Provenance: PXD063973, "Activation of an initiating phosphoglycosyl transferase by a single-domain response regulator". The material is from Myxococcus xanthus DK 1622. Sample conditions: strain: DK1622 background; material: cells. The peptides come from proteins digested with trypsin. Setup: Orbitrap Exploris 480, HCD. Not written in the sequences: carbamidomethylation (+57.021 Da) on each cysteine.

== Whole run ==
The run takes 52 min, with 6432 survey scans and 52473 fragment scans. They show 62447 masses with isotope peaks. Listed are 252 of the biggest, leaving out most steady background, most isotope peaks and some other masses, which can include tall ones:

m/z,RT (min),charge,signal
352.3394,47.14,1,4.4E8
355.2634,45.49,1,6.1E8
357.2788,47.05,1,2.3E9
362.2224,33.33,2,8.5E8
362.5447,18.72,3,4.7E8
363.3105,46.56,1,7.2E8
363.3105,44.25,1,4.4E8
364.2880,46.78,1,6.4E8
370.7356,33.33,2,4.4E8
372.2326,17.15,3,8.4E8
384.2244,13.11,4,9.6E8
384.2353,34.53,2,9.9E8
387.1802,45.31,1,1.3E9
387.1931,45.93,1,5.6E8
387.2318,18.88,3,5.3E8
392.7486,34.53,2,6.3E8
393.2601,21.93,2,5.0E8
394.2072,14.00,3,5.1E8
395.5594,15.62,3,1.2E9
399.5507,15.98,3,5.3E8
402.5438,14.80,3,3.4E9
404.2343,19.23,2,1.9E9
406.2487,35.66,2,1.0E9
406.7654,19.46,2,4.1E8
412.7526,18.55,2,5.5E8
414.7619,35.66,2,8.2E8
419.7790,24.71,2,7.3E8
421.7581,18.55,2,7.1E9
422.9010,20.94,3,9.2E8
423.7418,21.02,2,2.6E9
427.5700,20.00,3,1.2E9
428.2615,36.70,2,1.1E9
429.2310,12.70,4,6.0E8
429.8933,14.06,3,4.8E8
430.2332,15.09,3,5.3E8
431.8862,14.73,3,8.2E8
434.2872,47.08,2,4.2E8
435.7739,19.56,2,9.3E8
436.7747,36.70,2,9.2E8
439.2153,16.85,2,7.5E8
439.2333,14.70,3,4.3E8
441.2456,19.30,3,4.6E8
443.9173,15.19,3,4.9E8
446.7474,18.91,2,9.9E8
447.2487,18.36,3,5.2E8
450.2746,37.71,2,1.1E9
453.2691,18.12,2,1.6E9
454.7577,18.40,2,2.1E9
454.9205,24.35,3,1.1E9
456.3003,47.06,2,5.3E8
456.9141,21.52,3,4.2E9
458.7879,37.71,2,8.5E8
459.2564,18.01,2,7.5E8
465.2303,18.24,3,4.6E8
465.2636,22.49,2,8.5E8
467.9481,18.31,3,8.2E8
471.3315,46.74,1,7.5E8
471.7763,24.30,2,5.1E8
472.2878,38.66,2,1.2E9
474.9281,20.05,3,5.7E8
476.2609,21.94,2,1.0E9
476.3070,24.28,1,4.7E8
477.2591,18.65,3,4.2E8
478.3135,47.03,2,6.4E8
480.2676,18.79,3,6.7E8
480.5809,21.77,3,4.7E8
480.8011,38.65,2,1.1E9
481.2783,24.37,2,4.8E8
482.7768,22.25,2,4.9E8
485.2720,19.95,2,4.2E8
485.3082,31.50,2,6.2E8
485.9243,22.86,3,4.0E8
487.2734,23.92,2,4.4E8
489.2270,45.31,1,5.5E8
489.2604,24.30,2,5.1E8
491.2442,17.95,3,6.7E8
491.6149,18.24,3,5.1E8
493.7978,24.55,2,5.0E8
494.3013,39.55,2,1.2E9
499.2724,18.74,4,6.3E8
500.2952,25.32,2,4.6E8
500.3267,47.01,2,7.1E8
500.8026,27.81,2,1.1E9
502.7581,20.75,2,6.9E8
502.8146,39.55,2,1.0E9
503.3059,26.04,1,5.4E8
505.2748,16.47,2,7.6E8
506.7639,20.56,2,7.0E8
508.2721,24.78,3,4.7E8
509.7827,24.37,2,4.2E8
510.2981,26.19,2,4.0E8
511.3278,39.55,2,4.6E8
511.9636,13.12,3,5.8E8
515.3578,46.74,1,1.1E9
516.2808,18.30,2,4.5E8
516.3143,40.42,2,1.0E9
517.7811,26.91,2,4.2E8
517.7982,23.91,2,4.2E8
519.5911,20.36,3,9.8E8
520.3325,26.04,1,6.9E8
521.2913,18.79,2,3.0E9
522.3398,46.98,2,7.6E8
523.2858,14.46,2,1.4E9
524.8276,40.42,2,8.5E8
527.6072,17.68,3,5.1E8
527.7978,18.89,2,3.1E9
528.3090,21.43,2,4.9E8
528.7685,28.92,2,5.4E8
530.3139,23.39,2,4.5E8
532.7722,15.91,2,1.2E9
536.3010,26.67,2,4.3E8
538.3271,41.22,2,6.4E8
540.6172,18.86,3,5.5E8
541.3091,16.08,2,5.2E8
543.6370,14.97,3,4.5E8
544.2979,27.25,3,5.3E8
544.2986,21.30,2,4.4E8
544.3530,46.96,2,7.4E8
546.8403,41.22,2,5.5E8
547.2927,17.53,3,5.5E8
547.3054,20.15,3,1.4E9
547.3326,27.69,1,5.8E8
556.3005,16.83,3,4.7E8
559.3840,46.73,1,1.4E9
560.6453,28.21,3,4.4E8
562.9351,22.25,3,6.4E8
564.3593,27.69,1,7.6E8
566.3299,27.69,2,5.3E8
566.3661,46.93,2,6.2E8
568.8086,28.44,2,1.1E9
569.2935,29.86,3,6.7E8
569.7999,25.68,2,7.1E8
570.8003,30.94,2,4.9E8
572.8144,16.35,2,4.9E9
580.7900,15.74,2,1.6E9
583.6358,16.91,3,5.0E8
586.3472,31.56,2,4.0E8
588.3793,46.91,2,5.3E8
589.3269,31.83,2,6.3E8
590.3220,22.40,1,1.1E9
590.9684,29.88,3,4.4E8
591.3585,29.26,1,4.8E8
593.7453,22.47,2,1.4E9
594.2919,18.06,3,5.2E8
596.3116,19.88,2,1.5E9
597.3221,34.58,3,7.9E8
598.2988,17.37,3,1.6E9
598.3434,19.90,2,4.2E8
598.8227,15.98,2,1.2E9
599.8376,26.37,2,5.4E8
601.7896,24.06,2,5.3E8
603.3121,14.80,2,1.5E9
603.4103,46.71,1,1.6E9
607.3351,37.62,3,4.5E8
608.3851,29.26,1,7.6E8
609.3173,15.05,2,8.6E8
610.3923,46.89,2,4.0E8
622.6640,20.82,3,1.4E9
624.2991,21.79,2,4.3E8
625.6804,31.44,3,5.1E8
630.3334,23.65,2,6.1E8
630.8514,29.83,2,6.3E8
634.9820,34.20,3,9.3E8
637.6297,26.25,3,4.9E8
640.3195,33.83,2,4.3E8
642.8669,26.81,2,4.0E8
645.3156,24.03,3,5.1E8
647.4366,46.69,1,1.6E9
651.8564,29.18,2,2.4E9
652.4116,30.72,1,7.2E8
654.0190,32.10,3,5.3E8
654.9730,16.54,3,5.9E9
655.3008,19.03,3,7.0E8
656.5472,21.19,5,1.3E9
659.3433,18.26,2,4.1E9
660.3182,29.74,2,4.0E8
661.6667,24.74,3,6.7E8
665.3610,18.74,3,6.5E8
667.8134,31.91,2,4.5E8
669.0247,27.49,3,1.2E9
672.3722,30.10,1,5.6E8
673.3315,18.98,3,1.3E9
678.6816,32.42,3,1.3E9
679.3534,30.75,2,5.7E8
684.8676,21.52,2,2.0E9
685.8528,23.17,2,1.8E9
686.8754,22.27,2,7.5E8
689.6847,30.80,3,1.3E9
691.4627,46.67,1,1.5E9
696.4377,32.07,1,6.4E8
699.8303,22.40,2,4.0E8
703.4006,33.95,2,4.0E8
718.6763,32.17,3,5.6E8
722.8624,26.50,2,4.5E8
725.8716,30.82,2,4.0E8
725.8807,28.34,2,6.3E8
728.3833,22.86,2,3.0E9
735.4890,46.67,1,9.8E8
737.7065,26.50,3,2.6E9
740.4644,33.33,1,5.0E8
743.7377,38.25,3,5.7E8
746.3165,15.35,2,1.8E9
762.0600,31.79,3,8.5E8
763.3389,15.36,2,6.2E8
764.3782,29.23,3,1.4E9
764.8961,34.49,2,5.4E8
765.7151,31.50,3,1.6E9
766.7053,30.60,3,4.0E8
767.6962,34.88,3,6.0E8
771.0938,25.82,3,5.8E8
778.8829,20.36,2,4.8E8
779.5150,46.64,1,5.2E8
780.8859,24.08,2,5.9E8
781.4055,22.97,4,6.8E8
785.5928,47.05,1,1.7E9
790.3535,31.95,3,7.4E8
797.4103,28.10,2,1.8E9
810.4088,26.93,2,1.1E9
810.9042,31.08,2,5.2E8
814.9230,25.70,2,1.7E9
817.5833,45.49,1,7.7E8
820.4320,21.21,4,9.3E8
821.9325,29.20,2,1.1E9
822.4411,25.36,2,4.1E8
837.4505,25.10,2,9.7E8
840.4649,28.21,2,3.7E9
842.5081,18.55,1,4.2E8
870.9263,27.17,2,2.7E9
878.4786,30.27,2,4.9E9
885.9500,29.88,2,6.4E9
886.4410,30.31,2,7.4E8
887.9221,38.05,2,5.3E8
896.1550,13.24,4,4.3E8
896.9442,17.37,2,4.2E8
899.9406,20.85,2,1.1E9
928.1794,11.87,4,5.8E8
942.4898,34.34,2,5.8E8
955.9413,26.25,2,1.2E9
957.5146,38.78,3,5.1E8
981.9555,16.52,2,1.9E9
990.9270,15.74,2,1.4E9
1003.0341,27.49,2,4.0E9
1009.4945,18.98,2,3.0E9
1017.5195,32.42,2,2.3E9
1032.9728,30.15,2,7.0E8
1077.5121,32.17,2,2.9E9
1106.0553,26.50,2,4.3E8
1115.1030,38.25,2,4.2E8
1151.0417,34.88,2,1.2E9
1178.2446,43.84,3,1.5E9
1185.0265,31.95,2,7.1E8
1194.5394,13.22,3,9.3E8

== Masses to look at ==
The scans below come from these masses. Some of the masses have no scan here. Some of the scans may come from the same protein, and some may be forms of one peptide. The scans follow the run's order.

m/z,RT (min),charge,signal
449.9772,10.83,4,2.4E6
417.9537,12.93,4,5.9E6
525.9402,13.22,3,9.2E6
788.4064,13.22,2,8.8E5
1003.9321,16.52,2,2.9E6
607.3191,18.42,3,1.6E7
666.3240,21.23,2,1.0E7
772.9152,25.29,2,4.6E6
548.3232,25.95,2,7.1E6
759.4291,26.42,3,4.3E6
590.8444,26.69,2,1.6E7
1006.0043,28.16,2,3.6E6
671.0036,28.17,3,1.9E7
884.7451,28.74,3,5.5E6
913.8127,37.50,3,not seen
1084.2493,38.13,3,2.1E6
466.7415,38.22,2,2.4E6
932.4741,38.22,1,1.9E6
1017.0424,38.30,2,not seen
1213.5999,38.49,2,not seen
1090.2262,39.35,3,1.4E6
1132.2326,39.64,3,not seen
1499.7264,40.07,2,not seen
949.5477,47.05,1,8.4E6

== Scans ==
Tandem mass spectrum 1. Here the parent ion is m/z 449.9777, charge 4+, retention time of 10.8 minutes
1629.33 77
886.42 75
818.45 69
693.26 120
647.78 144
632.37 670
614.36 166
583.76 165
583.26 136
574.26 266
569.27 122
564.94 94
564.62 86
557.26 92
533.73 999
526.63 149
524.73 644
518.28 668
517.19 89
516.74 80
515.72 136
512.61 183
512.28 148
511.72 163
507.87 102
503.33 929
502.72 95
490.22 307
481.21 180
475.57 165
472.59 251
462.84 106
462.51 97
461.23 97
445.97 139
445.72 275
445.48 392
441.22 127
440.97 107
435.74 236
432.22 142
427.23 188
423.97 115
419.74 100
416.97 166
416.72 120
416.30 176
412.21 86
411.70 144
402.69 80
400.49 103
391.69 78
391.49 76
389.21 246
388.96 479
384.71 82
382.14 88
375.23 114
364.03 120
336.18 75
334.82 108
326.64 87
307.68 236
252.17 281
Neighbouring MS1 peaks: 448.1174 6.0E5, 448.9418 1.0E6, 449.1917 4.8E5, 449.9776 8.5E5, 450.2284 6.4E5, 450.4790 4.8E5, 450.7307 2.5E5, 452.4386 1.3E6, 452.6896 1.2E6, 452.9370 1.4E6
Likeliest peptide: DEHNRPETSVESLRK, 99%
Protein: Beta-ketothiolase (bktB, Q1D003)
Peak annotations: b9^2 = 533.73 | y4 = 503.33 | y5 = 632.37 | y13^3 = 518.28 | b9-H2O^2 = 524.73 | y13^4 = 388.96 | p-H2O^4 = 445.48 | b8^2 = 490.22 | y4^2 = 252.17 | p-NH3^4 = 445.72 | b10-H2O^2 = 574.26 | y12^3 = 472.59 | y13^4+i = 389.21 | y5-H2O^2 = 307.68 | b8-H2O^2 = 481.21 | y3 = 416.30 | y5-H2O = 614.36 | b10^2+i = 583.76 | b11^2 = 647.78 | p-NH3^4+i = 445.97 | b10^2 = 583.26 | b3 = 382.14 | b5^2 = 326.64

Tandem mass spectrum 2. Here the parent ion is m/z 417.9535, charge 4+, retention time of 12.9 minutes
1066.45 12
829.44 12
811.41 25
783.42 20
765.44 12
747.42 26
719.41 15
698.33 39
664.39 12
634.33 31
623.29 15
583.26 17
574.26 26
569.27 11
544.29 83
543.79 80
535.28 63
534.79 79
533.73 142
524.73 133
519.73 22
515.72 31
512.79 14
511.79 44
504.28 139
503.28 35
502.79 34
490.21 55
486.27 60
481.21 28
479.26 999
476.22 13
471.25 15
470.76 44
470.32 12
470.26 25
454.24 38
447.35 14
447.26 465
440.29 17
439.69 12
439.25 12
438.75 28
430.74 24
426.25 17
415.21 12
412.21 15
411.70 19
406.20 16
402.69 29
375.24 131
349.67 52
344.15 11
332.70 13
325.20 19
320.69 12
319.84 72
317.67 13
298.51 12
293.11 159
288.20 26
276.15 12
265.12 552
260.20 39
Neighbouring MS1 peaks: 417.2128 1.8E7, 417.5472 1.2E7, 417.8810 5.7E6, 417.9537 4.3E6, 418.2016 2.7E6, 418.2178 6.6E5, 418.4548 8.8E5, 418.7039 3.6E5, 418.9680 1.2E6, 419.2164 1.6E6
Against scan 1, the neutral mass is about 128.10 Da lighter. Recurring here: scan 1's b8^2, b9^2 and b10^2. Moved by the same mass: scan 1's y3 to 288.20 (y2 here), y4 to 375.24 (y3 here), y5 to 504.28 (y4 here).
Likeliest peptide: DEHNRPETSVESLR, 90%
Protein: Beta-ketothiolase (bktB, Q1D003)
Peak annotations: b9^2 = 533.73 | y4 = 504.28 | b9-H2O^2 = 524.73 | y3 = 375.24 | y4-H2O = 486.27 | b8^2 = 490.21 | b8-H2O^2 = 481.21 | b10-H2O^2 = 574.26 | y2 = 288.20 | b10^2 = 583.26 | b9 = 1066.45 | b7^2 = 439.69

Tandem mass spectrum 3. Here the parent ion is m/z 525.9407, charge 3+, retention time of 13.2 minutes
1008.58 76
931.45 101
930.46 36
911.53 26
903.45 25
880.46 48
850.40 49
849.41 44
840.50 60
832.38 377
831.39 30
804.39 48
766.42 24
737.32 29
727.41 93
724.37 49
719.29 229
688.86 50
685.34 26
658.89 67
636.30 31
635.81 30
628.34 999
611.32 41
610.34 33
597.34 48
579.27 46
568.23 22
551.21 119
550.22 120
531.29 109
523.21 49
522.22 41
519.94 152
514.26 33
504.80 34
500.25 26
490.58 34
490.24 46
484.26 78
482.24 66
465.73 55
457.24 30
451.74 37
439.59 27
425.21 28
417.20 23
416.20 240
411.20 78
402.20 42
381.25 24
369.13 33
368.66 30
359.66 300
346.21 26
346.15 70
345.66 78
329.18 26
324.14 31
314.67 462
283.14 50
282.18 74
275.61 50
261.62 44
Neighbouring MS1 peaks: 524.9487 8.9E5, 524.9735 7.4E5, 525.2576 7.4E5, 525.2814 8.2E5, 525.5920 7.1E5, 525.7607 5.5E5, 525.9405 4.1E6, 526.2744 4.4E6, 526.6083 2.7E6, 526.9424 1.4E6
Likeliest peptide: QAACHPALVPGQQAK, 99%
Protein: SNF2/helicase domain protein (MXAN_2258, Q1DA44)
Peak annotations: y6 = 628.34 | y6^2 = 314.67 | b8-NH3 = 832.38 | b7-H2O^2 = 359.66 | b8-H2O^2 = 416.20 | b7-NH3 = 719.29 | p-H2O^3 = 519.94 | b5-H2O = 550.22 | b5-NH3 = 551.21 | y5 = 531.29 | b9-NH3 = 931.45 | y7 = 727.41 | internal-PGQQ = 411.20 | y10 = 1008.58 | internal-PAL = 282.18 | internal-PGQQA = 482.24 | y8 = 840.50 | b9-H2O^2 = 465.73 | internal-PGQ = 283.14 | y13^2 = 688.86 | b5-H2O^2 = 275.61 | y14^2 = 724.37 | b8 = 849.41 | y6-NH3 = 611.32 | b9-H2O = 930.46 | y10^2 = 504.80 | internal-ACH = 369.13 | y5-NH3 = 514.26 | b6-H2O^2 = 324.14 | b7^2 = 368.66 | b8-H2O = 831.39 | y4-NH3 = 457.24 | b8^2 = 425.21 | y3 = 346.21 | y3-NH3 = 329.18 | y9 = 911.53 | internal-PALV = 381.25 | b5 = 568.23

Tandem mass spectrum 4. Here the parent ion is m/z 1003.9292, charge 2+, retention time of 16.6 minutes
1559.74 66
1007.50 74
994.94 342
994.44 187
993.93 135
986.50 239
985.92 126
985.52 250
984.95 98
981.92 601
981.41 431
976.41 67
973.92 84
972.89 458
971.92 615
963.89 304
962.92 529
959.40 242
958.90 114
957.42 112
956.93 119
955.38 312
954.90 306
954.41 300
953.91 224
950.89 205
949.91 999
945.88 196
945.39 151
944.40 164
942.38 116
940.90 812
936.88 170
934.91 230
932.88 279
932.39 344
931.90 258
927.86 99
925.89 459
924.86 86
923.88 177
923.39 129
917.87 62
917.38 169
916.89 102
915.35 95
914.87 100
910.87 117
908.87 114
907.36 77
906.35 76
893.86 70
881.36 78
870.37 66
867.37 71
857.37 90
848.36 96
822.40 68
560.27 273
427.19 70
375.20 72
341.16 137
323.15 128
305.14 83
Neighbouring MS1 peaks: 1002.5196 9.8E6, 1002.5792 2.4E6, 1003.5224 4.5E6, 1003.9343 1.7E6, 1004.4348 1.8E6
Likeliest peptide: no confident match

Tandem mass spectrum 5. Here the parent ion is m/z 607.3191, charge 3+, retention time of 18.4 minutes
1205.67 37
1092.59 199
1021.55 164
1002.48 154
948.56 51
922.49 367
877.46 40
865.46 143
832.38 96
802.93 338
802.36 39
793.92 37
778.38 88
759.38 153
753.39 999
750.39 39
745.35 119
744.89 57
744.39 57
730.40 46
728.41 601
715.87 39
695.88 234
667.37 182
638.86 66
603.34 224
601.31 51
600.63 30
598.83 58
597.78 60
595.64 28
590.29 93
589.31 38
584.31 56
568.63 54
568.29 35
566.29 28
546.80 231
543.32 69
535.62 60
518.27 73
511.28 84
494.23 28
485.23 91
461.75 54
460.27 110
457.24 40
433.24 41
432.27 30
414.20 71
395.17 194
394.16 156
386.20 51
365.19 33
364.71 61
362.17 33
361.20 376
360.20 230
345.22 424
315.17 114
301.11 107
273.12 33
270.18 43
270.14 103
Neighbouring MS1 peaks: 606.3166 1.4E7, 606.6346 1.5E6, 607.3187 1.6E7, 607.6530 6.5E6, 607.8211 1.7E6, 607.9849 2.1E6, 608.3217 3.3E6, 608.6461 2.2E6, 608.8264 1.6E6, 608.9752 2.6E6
Likeliest peptide: TNVN(+0.98)GGAIAVGHPLGASGAR, 99%
Protein: Beta-ketothiolase (bktB, Q1D003)
Peak annotations: y17^2 = 753.39 | y8 = 728.41 | y10 = 922.49 | y18^2 = 802.93 | y16^2 = 695.88 | y12^2 = 546.80 | y13^2 = 603.34 | y12 = 1092.59 | y15^2 = 667.37 | y11 = 1021.55 | b17^2 = 759.38 | y9 = 865.46 | b3 = 315.17 | internal-N(+0.98)GGA = 301.11 | y11^2 = 511.28 | y6 = 518.27 | y14^2 = 638.86 | y8^2 = 364.71 | y18^3 = 535.62 | y17-H2O^2+i = 744.89 | y17-H2O^2 = 744.39 | y10^2 = 461.75 | p-H2O^3 = 601.31 | y9^2 = 433.24 | b17-H2O^2 = 750.39 | b16^2 = 715.87 | y18-H2O^2 = 793.92 | y13 = 1205.67 | internal-AVGH = 365.19 | internal-GASG = 273.12

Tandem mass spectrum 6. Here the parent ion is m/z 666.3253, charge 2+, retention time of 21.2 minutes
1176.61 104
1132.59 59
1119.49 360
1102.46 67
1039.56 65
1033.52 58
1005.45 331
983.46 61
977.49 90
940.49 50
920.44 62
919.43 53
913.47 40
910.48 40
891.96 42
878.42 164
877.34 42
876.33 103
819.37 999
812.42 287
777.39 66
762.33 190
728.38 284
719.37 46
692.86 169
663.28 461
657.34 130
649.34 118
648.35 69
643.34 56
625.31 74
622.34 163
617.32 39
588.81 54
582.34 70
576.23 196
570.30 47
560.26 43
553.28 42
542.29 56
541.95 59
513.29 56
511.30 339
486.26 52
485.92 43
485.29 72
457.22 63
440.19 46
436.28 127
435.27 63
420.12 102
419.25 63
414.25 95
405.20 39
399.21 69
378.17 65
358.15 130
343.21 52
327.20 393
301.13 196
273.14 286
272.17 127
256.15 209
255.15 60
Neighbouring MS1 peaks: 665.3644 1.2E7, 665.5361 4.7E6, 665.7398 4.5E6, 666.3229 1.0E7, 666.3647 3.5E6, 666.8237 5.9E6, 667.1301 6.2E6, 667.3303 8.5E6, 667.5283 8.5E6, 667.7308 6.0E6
Likeliest peptide: LVNWGVSGCDPK, 90%
Protein: Beta-ketothiolase (bktB, Q1D003)
Peak annotations: y8 = 819.37 | y6 = 663.28 | b3 = 327.20 | y10 = 1119.49 | y9 = 1005.45 | internal-NWG = 358.15 | internal-SGCD = 420.12 | a4 = 485.29 | y10-NH3 = 1102.46 | internal-VNWG = 457.22 | b4 = 513.29 | b5 = 570.30 | y10^2 = 560.26 | b5-NH3 = 553.28

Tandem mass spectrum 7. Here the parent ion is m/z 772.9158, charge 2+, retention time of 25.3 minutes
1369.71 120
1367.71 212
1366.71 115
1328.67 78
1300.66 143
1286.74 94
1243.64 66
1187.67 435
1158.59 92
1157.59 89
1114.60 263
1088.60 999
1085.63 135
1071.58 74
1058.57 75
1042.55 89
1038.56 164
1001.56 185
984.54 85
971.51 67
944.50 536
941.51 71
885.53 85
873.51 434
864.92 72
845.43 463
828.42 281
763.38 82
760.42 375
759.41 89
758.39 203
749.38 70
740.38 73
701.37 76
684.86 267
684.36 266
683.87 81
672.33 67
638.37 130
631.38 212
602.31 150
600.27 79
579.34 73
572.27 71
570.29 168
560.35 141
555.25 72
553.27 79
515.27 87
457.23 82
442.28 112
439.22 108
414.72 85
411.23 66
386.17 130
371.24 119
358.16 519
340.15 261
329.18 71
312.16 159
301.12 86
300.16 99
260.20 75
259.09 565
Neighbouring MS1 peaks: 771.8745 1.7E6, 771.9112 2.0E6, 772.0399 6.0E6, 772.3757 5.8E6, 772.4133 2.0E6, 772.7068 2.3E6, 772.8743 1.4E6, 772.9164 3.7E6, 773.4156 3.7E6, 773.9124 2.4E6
Likeliest peptide: EEVVSQLEAGGSVLK, 90%
Protein: SNF2/helicase domain protein (MXAN_2258, Q1DA44)
Peak annotations: y11 = 1088.60 | b2 = 259.09 | b3 = 358.16 | y12 = 1187.67 | y9 = 873.51 | y8 = 760.42 | b3-H2O = 340.15 | y7 = 631.38 | y10 = 1001.56 | b4-H2O = 439.22 | y13 = 1286.74 | y10-NH3 = 984.54 | b4 = 457.23 | y2 = 260.20 | internal-SQL = 329.18
Apparently also in the isolation window: LDASQACAEPLDAYDLHAPVR [z=3] - b3 = 300.16 | y3 = 371.24 | y4 = 442.28 | y5 = 579.34 | y12 = 1366.71

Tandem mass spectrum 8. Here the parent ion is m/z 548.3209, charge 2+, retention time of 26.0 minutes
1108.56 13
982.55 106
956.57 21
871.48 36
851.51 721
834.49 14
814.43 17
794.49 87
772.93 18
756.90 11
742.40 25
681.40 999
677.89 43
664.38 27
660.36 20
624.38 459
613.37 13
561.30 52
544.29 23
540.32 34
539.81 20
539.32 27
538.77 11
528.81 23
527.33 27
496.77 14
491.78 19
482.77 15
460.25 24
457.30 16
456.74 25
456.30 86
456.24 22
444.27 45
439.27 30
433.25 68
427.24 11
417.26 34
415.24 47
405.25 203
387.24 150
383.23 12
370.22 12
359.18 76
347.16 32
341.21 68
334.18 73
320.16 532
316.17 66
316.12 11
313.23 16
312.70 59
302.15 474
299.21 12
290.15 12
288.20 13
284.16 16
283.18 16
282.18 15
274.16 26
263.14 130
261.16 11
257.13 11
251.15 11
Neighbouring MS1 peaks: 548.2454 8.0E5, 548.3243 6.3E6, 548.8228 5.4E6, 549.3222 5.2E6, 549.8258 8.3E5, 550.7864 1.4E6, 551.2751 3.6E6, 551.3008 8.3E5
Likeliest peptide: IMGIGPAPAIR, 99%
Protein: Beta-ketothiolase (bktB, Q1D003)
Peak annotations: y7 = 681.40 | y9 = 851.51 | b3 = 302.15 | y6 = 624.38 | a4 = 387.24 | y10 = 982.55 | y8 = 794.49 | internal-MGIG = 359.18 | y7^2 = 341.21 | y6^2 = 312.70 | b4 = 415.24 | y4-NH3 = 439.27 | y5 = 527.33 | p-H2O^2 = 539.32 | y7-NH3 = 664.38 | a3 = 274.16 | p-NH3^2 = 539.81 | y10^2 = 491.78 | internal-PAI = 282.18 | y9-NH3 = 834.49 | y2 = 288.20

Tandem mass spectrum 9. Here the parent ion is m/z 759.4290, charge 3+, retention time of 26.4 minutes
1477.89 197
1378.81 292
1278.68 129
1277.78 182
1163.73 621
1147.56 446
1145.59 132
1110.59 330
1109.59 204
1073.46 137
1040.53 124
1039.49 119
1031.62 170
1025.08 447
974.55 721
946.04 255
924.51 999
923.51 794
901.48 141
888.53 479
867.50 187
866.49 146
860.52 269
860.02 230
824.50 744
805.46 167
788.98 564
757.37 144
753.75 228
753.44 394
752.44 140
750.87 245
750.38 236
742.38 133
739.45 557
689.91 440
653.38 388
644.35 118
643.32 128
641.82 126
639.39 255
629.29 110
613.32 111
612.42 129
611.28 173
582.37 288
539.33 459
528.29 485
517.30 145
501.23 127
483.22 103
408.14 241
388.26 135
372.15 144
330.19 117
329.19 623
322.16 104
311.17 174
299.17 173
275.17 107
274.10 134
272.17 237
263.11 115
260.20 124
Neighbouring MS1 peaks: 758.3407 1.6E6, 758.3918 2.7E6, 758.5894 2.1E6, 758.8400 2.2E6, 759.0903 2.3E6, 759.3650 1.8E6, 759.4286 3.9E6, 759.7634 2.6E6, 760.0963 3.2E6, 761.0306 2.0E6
Likeliest peptide: GGLTGDGAAVVTNPNVQLRPVLK, 99%
Protein: SNF2/helicase domain protein (MXAN_2258, Q1DA44)
Peak annotations: y15^2 = 824.50 | y19^2 = 974.55 | b4 = 329.19 | y10 = 1163.73 | y14^2 = 788.98 | y13^2 = 739.45 | y17^2 = 888.53 | y20^2 = 1025.08 | y12^2 = 689.91 | y12 = 1378.81 | y10^2 = 582.37 | y11^2 = 639.39 | y18^2 = 946.04 | y16^2 = 860.02 | p-NH3^3 = 753.75 | y13 = 1477.89 | y11 = 1277.78 | b4-H2O = 311.17 | internal-GAAV = 299.17 | b8-H2O = 611.28 | internal-TGD = 274.10 | y5 = 612.42 | b6 = 501.23 | y2 = 260.20 | b8 = 629.29 | b6-H2O = 483.22

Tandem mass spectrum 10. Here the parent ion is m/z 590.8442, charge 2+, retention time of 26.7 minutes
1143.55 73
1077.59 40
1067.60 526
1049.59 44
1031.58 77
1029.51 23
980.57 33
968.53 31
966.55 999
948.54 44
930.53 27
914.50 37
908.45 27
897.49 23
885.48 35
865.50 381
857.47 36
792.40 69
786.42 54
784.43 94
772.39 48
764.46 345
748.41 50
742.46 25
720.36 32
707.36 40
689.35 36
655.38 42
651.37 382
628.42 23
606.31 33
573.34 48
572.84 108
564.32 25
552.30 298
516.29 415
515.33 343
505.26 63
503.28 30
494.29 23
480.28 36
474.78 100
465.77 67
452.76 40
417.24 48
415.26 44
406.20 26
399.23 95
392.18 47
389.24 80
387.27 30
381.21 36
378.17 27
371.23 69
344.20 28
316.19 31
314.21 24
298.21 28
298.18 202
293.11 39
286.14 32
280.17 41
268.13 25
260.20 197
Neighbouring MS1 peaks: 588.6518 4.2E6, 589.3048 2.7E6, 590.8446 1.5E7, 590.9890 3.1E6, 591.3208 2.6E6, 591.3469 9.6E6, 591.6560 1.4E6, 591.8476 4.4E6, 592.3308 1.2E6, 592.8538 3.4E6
Likeliest peptide: ITTTLVYELK, 99%
Protein: Beta-ketothiolase (bktB, Q1D003)
Peak annotations: y8 = 966.55 | y9 = 1067.60 | y5 = 651.37 | y7 = 865.50 | y6 = 764.46 | y4 = 552.30 | b3-H2O = 298.18 | y2 = 260.20 | y8-H2O^2 = 474.78 | b4-H2O = 399.23 | y3 = 389.24 | y3-H2O = 371.23 | internal-LVYE = 505.26 | b4 = 417.24 | internal-VYE = 392.18 | y9-H2O = 1049.59 | internal-TTLV = 415.26 | y8-H2O = 948.54 | internal-YE = 293.11 | b3 = 316.19 | internal-YEL = 406.20 | internal-TLV = 314.21
Apparently also in the isolation window: KLLDQGMAGDNIGALVR [z=3] - y5 = 515.33 | y6 = 628.42 | b6 = 655.38 | y7 = 742.46 | b7 = 786.42 | y9 = 914.50 | b10 = 1029.51 | b11 = 1143.55

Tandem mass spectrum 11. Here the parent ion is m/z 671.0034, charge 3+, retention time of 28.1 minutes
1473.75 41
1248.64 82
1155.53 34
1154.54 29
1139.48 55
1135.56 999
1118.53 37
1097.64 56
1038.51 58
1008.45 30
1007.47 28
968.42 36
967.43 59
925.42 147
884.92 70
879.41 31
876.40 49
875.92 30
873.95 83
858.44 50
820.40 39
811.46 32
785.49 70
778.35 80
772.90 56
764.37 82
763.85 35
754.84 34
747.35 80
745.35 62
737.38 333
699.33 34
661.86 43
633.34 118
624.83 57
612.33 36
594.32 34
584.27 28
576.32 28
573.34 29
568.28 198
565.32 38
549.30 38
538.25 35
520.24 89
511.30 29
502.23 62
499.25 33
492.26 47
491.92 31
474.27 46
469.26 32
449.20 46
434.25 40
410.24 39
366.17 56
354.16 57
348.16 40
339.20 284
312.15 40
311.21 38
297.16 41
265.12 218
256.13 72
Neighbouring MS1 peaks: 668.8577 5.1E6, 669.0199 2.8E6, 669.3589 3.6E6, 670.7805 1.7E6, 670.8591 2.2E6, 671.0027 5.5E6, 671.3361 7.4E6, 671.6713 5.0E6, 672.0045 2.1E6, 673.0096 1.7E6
Likeliest peptide: TYTTAPQIPIFNDDMKR, 99%
Protein: Uncharacterized protein (MXAN_2036, Q1DAQ8)
Peak annotations: y9 = 1135.56 | y12^2 = 737.38 | internal-PQI = 339.20 | b2 = 265.12 | y9^2 = 568.28 | y7 = 925.42 | b5-H2O = 520.24 | y15^2 = 873.95 | y10 = 1248.64 | y6 = 778.35 | b7-H2O = 745.35 | y8 = 1038.51 | y10^2 = 624.83 | y13^2 = 772.90 | b3 = 366.17 | b8-H2O = 858.44 | b4-H2O = 449.20 | internal-APQ = 297.16 | y12 = 1473.75 | y3 = 434.25 | b3-H2O = 348.16 | internal-APQI = 410.24 | y9-NH3 = 1118.53 | b5 = 538.25

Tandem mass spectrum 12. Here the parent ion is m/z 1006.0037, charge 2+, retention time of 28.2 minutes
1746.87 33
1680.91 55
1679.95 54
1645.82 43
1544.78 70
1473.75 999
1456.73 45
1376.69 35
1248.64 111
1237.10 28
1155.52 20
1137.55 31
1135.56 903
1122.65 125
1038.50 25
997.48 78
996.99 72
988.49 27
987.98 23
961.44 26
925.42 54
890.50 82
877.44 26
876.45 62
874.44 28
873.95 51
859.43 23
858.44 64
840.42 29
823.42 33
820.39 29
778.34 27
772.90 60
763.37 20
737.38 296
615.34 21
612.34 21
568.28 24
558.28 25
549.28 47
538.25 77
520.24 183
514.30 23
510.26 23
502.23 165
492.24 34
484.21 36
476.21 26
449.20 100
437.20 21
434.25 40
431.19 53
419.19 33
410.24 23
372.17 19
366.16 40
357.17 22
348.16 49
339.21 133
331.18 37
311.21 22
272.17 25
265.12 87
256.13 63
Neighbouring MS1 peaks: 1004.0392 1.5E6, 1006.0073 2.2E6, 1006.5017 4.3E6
The same neutral mass as scan 11, at another charge and at about the same time. Recurring here: scan 11's y8, y9, y9^2, y10, y12, y12^2, y13^2 and y15^2.
Likeliest peptide: TYTTAPQIPIFNDDMKR, 99%
Protein: Uncharacterized protein (MXAN_2036, Q1DAQ8)
Peak annotations: y12 = 1473.75 | y9 = 1135.56 | y12^2 = 737.38 | b5-H2O = 520.24 | y10 = 1248.64 | b4-H2O = 449.20 | b2 = 265.12 | p-NH3^2 = 997.48 | b5 = 538.25 | p-H2O^2 = 996.99 | y13 = 1544.78 | b8-H2O = 858.44 | b8 = 876.45 | y13^2 = 772.90 | y7 = 925.42 | y15^2 = 873.95 | b3-H2O = 348.16 | y4 = 549.28 | y12-NH3 = 1456.73 | y14 = 1645.82 | b3 = 366.16 | y3 = 434.25 | y11 = 1376.69 | y14^2 = 823.42 | y15 = 1746.87 | y6 = 778.34 | y8 = 1038.50 | y9^2 = 568.28 | a5 = 510.26 | b8-NH3 = 859.43 | internal-APQI = 410.24 | internal-YTTA = 437.20 | b7 = 763.37

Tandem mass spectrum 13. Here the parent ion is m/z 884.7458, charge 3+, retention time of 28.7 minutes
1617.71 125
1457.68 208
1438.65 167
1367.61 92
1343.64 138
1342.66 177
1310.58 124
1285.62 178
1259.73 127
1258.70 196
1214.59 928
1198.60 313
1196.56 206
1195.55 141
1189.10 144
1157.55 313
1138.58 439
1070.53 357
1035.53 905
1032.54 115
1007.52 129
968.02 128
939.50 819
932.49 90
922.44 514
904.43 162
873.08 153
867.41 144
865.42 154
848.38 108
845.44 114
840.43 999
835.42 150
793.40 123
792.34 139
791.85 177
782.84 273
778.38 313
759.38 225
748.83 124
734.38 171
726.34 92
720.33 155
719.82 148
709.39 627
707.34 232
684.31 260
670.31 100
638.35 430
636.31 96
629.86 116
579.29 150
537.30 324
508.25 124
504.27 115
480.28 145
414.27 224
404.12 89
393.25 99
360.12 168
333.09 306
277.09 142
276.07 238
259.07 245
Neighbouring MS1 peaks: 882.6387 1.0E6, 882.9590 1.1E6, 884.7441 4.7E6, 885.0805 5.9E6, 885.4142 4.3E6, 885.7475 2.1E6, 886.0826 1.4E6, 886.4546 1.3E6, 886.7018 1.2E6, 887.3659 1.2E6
Likeliest peptide: DGVVHAGAASGICDGAGSMVMATGSFVK, 99%
Protein: Beta-ketothiolase (bktB, Q1D003)
Peak annotations: y8 = 840.43 | y12 = 1214.59 | b12 = 1035.53 | y9 = 939.50 | y7 = 709.39 | b11 = 922.44 | y6 = 638.35 | y10 = 1070.53 | y5 = 537.30 | b9 = 778.38 | y11 = 1157.55 | internal-CDG = 333.09 | b18-H2O^2 = 782.84 | b15^2 = 684.31 | internal-CD = 276.07 | b8 = 707.34 | y15 = 1457.68 | b13+i = 1196.56 | y13 = 1285.62 | y14 = 1342.66 | b18^2 = 791.85 | b16 = 1438.65 | b11-H2O = 904.43 | y15-H2O^2 = 720.33 | b10 = 865.42 | b6 = 579.29 | b16^2 = 719.82 | y4 = 480.28 | b13 = 1195.55 | y16 = 1617.71 | b14 = 1310.58 | b5 = 508.25 | b19-H2O^2 = 848.38 | y3 = 393.25 | b7 = 636.31 | b15 = 1367.61 | internal-CDGA = 404.12

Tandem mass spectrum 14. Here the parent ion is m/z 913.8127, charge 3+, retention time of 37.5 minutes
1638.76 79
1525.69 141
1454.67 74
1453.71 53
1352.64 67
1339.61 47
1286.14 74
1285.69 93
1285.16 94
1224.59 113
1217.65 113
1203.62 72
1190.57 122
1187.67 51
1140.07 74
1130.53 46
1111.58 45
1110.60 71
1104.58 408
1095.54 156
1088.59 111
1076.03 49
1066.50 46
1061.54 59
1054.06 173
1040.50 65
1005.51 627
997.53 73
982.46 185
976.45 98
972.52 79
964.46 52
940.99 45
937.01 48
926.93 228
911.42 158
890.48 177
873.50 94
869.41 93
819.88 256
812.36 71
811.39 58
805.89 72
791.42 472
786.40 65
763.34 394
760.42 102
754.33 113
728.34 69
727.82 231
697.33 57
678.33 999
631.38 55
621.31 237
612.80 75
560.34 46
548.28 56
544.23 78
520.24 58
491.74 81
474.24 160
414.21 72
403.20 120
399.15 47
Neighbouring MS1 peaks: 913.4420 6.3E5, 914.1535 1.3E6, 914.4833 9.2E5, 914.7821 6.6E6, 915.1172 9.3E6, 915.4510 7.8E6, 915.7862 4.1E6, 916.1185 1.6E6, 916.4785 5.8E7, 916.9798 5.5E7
Against scan 7, the neutral mass is about 1194.60 Da heavier. The peaks in common include scan 7's y7, y8, y9, y11 and y12. Shifted by that mass: scan 7's b2 to 1453.71 (b13 here).
Likeliest peptide: AVYDAIYAATREEVVSQLEAGGSVLK, 90%
Protein: SNF2/helicase domain protein (MXAN_2258, Q1DA44)
Peak annotations: y20^2 = 1054.06 | y11 = 1088.59 | y8 = 760.42 | y9 = 873.50 | y24^2 = 1285.16 | y19^2 = 972.52 | y23^2 = 1203.62 | y21^2 = 1110.60 | b5 = 520.24 | y7 = 631.38 | b13 = 1453.71 | y12 = 1187.67 | y18^2 = 937.01 | y6 = 560.34
Apparently also in the isolation window: ERQPGEDVALEDDALVDVLGFANNR [z=3] - y3 = 403.20 | b3 = 414.21 | y4 = 474.24 | y5 = 621.31 | y6 = 678.33 | b6 = 697.33 | y7 = 791.42 | b7 = 812.36 | b8 = 911.42 | b9 = 982.46 | y9 = 1005.51 | b10 = 1095.54 | y10 = 1104.58 | b11 = 1224.59 | b12 = 1339.61 | b14 = 1525.69 | b15 = 1638.76

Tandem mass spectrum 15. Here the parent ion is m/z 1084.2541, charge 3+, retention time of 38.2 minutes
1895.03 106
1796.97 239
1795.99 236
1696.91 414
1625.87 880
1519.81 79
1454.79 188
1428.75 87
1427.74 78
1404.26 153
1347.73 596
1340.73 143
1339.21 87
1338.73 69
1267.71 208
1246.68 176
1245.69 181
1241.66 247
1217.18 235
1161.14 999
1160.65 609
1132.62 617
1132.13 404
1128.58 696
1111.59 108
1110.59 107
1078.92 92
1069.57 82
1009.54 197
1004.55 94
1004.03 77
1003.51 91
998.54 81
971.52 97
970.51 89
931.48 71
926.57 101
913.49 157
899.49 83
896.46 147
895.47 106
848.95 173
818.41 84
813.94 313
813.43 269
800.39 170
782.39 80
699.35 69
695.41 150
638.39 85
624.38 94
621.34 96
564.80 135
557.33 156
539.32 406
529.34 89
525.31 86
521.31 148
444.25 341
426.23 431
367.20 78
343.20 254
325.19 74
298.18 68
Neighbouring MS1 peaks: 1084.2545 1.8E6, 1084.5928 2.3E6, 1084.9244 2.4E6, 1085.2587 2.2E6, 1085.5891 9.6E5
Likeliest peptide: TLQTICTLGPGTLVVAPTSVLPNWEAEVKR, 99%
Protein: SNF2/helicase domain protein (MXAN_2258, Q1DA44)
Peak annotations: b16 = 1625.87 | y9 = 1128.58 | y21^2+i = 1132.62 | y22^2 = 1160.65 | y25^2 = 1347.73 | b4-H2O = 426.23 | y15 = 1696.91 | b5-H2O = 539.32 | y21^2 = 1132.13 | b4 = 444.25 | y14^2+i = 813.94 | y14^2 = 813.43 | b3 = 343.20 | y10 = 1241.66 | y16 = 1795.99 | y23^2 = 1217.18 | y24^2 = 1267.71 | y27^2 = 1454.79 | y15^2 = 848.95 | b7-H2O = 800.39 | b8-H2O = 913.49 | b5 = 557.33 | y26^2 = 1404.26 | y11 = 1340.73 | y9^2 = 564.80 | y9-H2O+i = 1111.59 | y9-H2O = 1110.59 | y17 = 1895.03 | b9-H2O+i = 971.52 | y10^2 = 621.34 | y18^2 = 1004.55 | b9-H2O = 970.51 | a5 = 529.34 | y12+i = 1428.75 | y25-NH3^2 = 1339.21 | b7 = 818.41 | y7-H2O = 899.49 | y12 = 1427.74 | b3-H2O = 325.19 | b8 = 931.48 | b13-H2O = 1338.73 | b6-H2O = 699.35

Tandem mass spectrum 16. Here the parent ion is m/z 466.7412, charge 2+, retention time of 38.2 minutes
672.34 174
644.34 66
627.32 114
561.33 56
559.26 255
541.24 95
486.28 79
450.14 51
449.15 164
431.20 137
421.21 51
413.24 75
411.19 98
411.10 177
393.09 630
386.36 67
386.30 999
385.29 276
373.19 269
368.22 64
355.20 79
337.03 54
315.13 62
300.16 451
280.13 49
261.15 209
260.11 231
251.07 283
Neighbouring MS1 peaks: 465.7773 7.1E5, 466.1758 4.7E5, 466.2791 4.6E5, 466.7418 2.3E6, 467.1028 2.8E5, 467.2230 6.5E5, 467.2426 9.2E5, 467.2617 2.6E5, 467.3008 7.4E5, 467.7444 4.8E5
Likeliest peptide: ADLMQLLE, 98%
Protein: SNF2/helicase domain protein (MXAN_2258, Q1DA44)
Peak annotations: b3 = 300.16 | internal-LMQ = 373.19 | b5 = 559.26 | y2 = 261.15 | b6 = 672.34 | b4 = 431.20 | b5-H2O = 541.24 | internal-LMQL = 486.28 | a6 = 644.34

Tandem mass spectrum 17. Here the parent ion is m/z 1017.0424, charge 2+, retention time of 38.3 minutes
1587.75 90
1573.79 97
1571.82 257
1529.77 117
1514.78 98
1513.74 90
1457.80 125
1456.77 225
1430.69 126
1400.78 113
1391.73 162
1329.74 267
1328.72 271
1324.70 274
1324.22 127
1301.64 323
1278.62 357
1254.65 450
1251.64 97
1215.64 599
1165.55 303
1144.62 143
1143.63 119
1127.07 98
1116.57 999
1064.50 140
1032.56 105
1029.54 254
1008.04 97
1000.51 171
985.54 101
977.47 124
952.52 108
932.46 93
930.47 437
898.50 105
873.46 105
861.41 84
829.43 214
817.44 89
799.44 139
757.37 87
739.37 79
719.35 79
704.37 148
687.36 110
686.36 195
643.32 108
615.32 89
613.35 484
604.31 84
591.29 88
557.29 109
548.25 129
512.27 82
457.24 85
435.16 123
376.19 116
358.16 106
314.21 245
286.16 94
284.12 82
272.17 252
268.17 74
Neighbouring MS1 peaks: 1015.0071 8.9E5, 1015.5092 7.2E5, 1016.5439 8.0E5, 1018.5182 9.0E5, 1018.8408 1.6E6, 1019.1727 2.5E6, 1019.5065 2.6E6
Likeliest peptide: TVLFDGALVSVTSEPLMPR isolated at M+1, 99%
Protein: SNF2/helicase domain protein (MXAN_2258, Q1DA44)
Peak annotations: y10 = 1116.57 | y11 = 1215.64 | y5 = 613.35 | y8 = 930.47 | y12 = 1328.72 | y15 = 1571.82 | y9 = 1029.54 | y2 = 272.17 | b3 = 314.21 | y14 = 1456.77 | y7 = 829.43 | b8-H2O = 799.44 | internal-LFD = 376.19 | b9-H2O = 898.50 | b10-H2O = 985.54 | p-NH3^2 = 1008.04 | b8 = 817.44 | b6-H2O = 615.32

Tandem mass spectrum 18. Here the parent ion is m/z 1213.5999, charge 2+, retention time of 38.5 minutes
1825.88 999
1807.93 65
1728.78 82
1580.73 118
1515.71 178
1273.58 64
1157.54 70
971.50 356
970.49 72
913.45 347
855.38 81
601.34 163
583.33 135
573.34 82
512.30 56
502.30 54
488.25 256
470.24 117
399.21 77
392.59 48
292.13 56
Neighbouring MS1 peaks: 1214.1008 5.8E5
Likeliest peptide: MLATALPGGVGSVDADPWADLVDR, 90%
Protein: Uncharacterized protein (MXAN_1067, Q1DDE6)
Peak annotations: y18 = 1825.88 | y8 = 971.50 | y18^2 = 913.45 | b5 = 488.25 | y14 = 1515.71 | b6 = 601.34 | b6-H2O = 583.33 | b5-H2O = 470.24 | a6 = 573.34 | b4-H2O = 399.21 | y10 = 1157.54 | y4 = 502.30

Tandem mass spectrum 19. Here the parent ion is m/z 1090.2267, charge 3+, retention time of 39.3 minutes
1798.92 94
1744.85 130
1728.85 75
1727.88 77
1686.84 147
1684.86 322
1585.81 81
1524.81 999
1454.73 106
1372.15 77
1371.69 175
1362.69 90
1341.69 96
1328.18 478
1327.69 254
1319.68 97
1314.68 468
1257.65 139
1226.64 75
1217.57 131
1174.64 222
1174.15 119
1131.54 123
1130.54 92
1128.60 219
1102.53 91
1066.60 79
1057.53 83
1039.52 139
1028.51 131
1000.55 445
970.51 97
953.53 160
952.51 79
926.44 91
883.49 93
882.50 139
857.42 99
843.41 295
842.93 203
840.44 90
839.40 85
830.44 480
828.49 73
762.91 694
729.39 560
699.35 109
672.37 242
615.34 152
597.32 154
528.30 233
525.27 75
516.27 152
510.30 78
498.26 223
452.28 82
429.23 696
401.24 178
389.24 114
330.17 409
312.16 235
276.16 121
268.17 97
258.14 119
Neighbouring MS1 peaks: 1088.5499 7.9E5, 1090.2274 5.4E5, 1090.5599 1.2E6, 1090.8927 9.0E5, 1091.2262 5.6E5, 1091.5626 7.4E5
Likeliest peptide: VTEVVSPGLALCSGTLCPLGEQGLTGPWLEK, 99%
Protein: SNF2/helicase domain protein (MXAN_2258, Q1DA44)
Peak annotations: y14 = 1524.81 | b4 = 429.23 | y14^2 = 762.91 | y6 = 729.39 | y7 = 830.44 | y25^2+i = 1328.18 | y12 = 1314.68 | y9 = 1000.55 | b3 = 330.17 | y15 = 1684.86 | y25^2 = 1327.69 | y5 = 672.37 | b3-H2O = 312.16 | b5 = 528.30 | y10 = 1128.60 | y15^2 = 842.93 | a4 = 401.24 | b10 = 953.53 | b6-H2O = 597.32 | b6 = 615.34 | b9 = 882.50 | y11 = 1257.65 | b17 = 1744.85 | y2 = 276.16 | y2-H2O = 258.14 | y3 = 389.24 | internal-PGL = 268.17 | y26-NH3^2 = 1362.69 | internal-PGLAL = 452.28 | b11 = 1066.60 | b5-H2O = 510.30 | internal-PLGEQ = 525.27 | b12 = 1226.64

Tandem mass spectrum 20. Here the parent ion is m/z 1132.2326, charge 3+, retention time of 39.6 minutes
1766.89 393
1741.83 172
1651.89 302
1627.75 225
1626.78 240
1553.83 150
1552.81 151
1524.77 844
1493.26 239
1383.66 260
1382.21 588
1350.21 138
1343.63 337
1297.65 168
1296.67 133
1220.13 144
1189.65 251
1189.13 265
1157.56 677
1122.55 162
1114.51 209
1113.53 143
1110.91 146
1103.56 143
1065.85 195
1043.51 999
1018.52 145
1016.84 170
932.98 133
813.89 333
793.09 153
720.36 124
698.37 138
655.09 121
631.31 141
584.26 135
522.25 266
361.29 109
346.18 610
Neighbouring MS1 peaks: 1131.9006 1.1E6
Likeliest peptide: AGATGLNLTAADHVFLVDPWWNPSVEAQAADR isolated at M+2, 90%
Protein: SNF2/helicase domain protein (MXAN_2258, Q1DA44)
Peak annotations: y10 = 1043.51 | y11 = 1157.56 | b18 = 1766.89 | y12 = 1343.63 | y14^2 = 813.89 | b17 = 1651.89 | y10^2 = 522.25 | y14 = 1626.78 | b16 = 1552.81 | y6 = 631.31 | b8 = 698.37 | internal-PWWN = 584.26 | b15^2 = 720.36

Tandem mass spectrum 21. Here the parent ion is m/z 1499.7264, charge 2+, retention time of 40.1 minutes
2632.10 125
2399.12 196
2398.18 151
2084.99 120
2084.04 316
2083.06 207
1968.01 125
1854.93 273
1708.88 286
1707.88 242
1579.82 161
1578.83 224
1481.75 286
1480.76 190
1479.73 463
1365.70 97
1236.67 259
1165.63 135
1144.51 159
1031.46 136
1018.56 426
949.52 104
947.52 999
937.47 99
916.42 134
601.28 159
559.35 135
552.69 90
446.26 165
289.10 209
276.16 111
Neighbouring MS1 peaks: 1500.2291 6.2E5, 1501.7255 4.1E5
Likeliest peptide: AQCQLSDIDLFEVNEAFAPQYLAVEK, 99%
Protein: Beta-ketothiolase (bktB, Q1D003)
Peak annotations: y8 = 947.52 | y13 = 1479.73 | y9 = 1018.56 | y15+i = 1708.88 | y16 = 1854.93 | y11 = 1236.67 | y15 = 1707.88 | y14 = 1578.83 | internal-QC = 289.10 | y18 = 2083.06 | y4 = 446.26 | b10 = 1144.51 | b5 = 601.28 | y21 = 2398.18 | b9 = 1031.46 | y10 = 1165.63 | y5 = 559.35 | b8 = 916.42 | y17 = 1968.01 | y2 = 276.16 | y12 = 1365.70

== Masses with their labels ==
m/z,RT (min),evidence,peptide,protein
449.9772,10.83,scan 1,DEHNRPETSVESLRK,bktB
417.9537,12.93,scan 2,DEHNRPETSVESLR,bktB
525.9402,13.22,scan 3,QAACHPALVPGQQAK,SNF2/helicase domain protein (Q1DA44)
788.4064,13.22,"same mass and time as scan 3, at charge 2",QAACHPALVPGQQAK,SNF2/helicase domain protein (Q1DA44)
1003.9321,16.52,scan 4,no label,-
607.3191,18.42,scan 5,TNVN(+0.98)GGAIAVGHPLGASGAR,bktB
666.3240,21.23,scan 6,LVNWGVSGCDPK,bktB
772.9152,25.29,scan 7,EEVVSQLEAGGSVLK,SNF2/helicase domain protein (Q1DA44)
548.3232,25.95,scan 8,IMGIGPAPAIR,bktB
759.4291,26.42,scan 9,GGLTGDGAAVVTNPNVQLRPVLK,SNF2/helicase domain protein (Q1DA44)
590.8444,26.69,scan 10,ITTTLVYELK,bktB
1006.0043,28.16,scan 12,TYTTAPQIPIFNDDMKR,Uncharacterized protein (Q1DAQ8)
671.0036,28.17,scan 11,TYTTAPQIPIFNDDMKR,Uncharacterized protein (Q1DAQ8)
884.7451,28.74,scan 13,DGVVHAGAASGICDGAGSMVMATGSFVK,bktB
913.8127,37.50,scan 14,AVYDAIYAATREEVVSQLEAGGSVLK,SNF2/helicase domain protein (Q1DA44)
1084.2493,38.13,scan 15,TLQTICTLGPGTLVVAPTSVLPNWEAEVKR,SNF2/helicase domain protein (Q1DA44)
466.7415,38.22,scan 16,ADLMQLLE,SNF2/helicase domain protein (Q1DA44)
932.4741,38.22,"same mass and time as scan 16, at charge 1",ADLMQLLE,SNF2/helicase domain protein (Q1DA44)
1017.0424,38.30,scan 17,TVLFDGALVSVTSEPLMPR isolated at M+1,SNF2/helicase domain protein (Q1DA44)
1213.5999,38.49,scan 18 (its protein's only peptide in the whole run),MLATALPGGVGSVDADPWADLVDR,Uncharacterized protein (Q1DDE6) (rests on one peptide)
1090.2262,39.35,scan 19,VTEVVSPGLALCSGTLCPLGEQGLTGPWLEK,SNF2/helicase domain protein (Q1DA44)
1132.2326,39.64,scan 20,AGATGLNLTAADHVFLVDPWWNPSVEAQAADR isolated at M+2,SNF2/helicase domain protein (Q1DA44)
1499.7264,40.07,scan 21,AQCQLSDIDLFEVNEAFAPQYLAVEK,bktB
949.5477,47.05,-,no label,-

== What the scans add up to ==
- Scans 1, 2, 5, 6, 8, 10, 13 and 21: 8 peptides of Beta-ketothiolase (bktB, Q1D003). These scans cover residues 222-236, 244-271, 281-303, 309-334 and 343-372 of its 398 residues.
- Scans 3, 7, 9, 14, 15, 16, 17, 19 and 20: 9 peptides of SNF2/helicase domain protein (MXAN_2258, Q1DA44). These scans cover residues 211-229, 249-279, 411-433, 597-626, 789-814, 824-838, 916-947 and 999-1006 of its 1006 residues.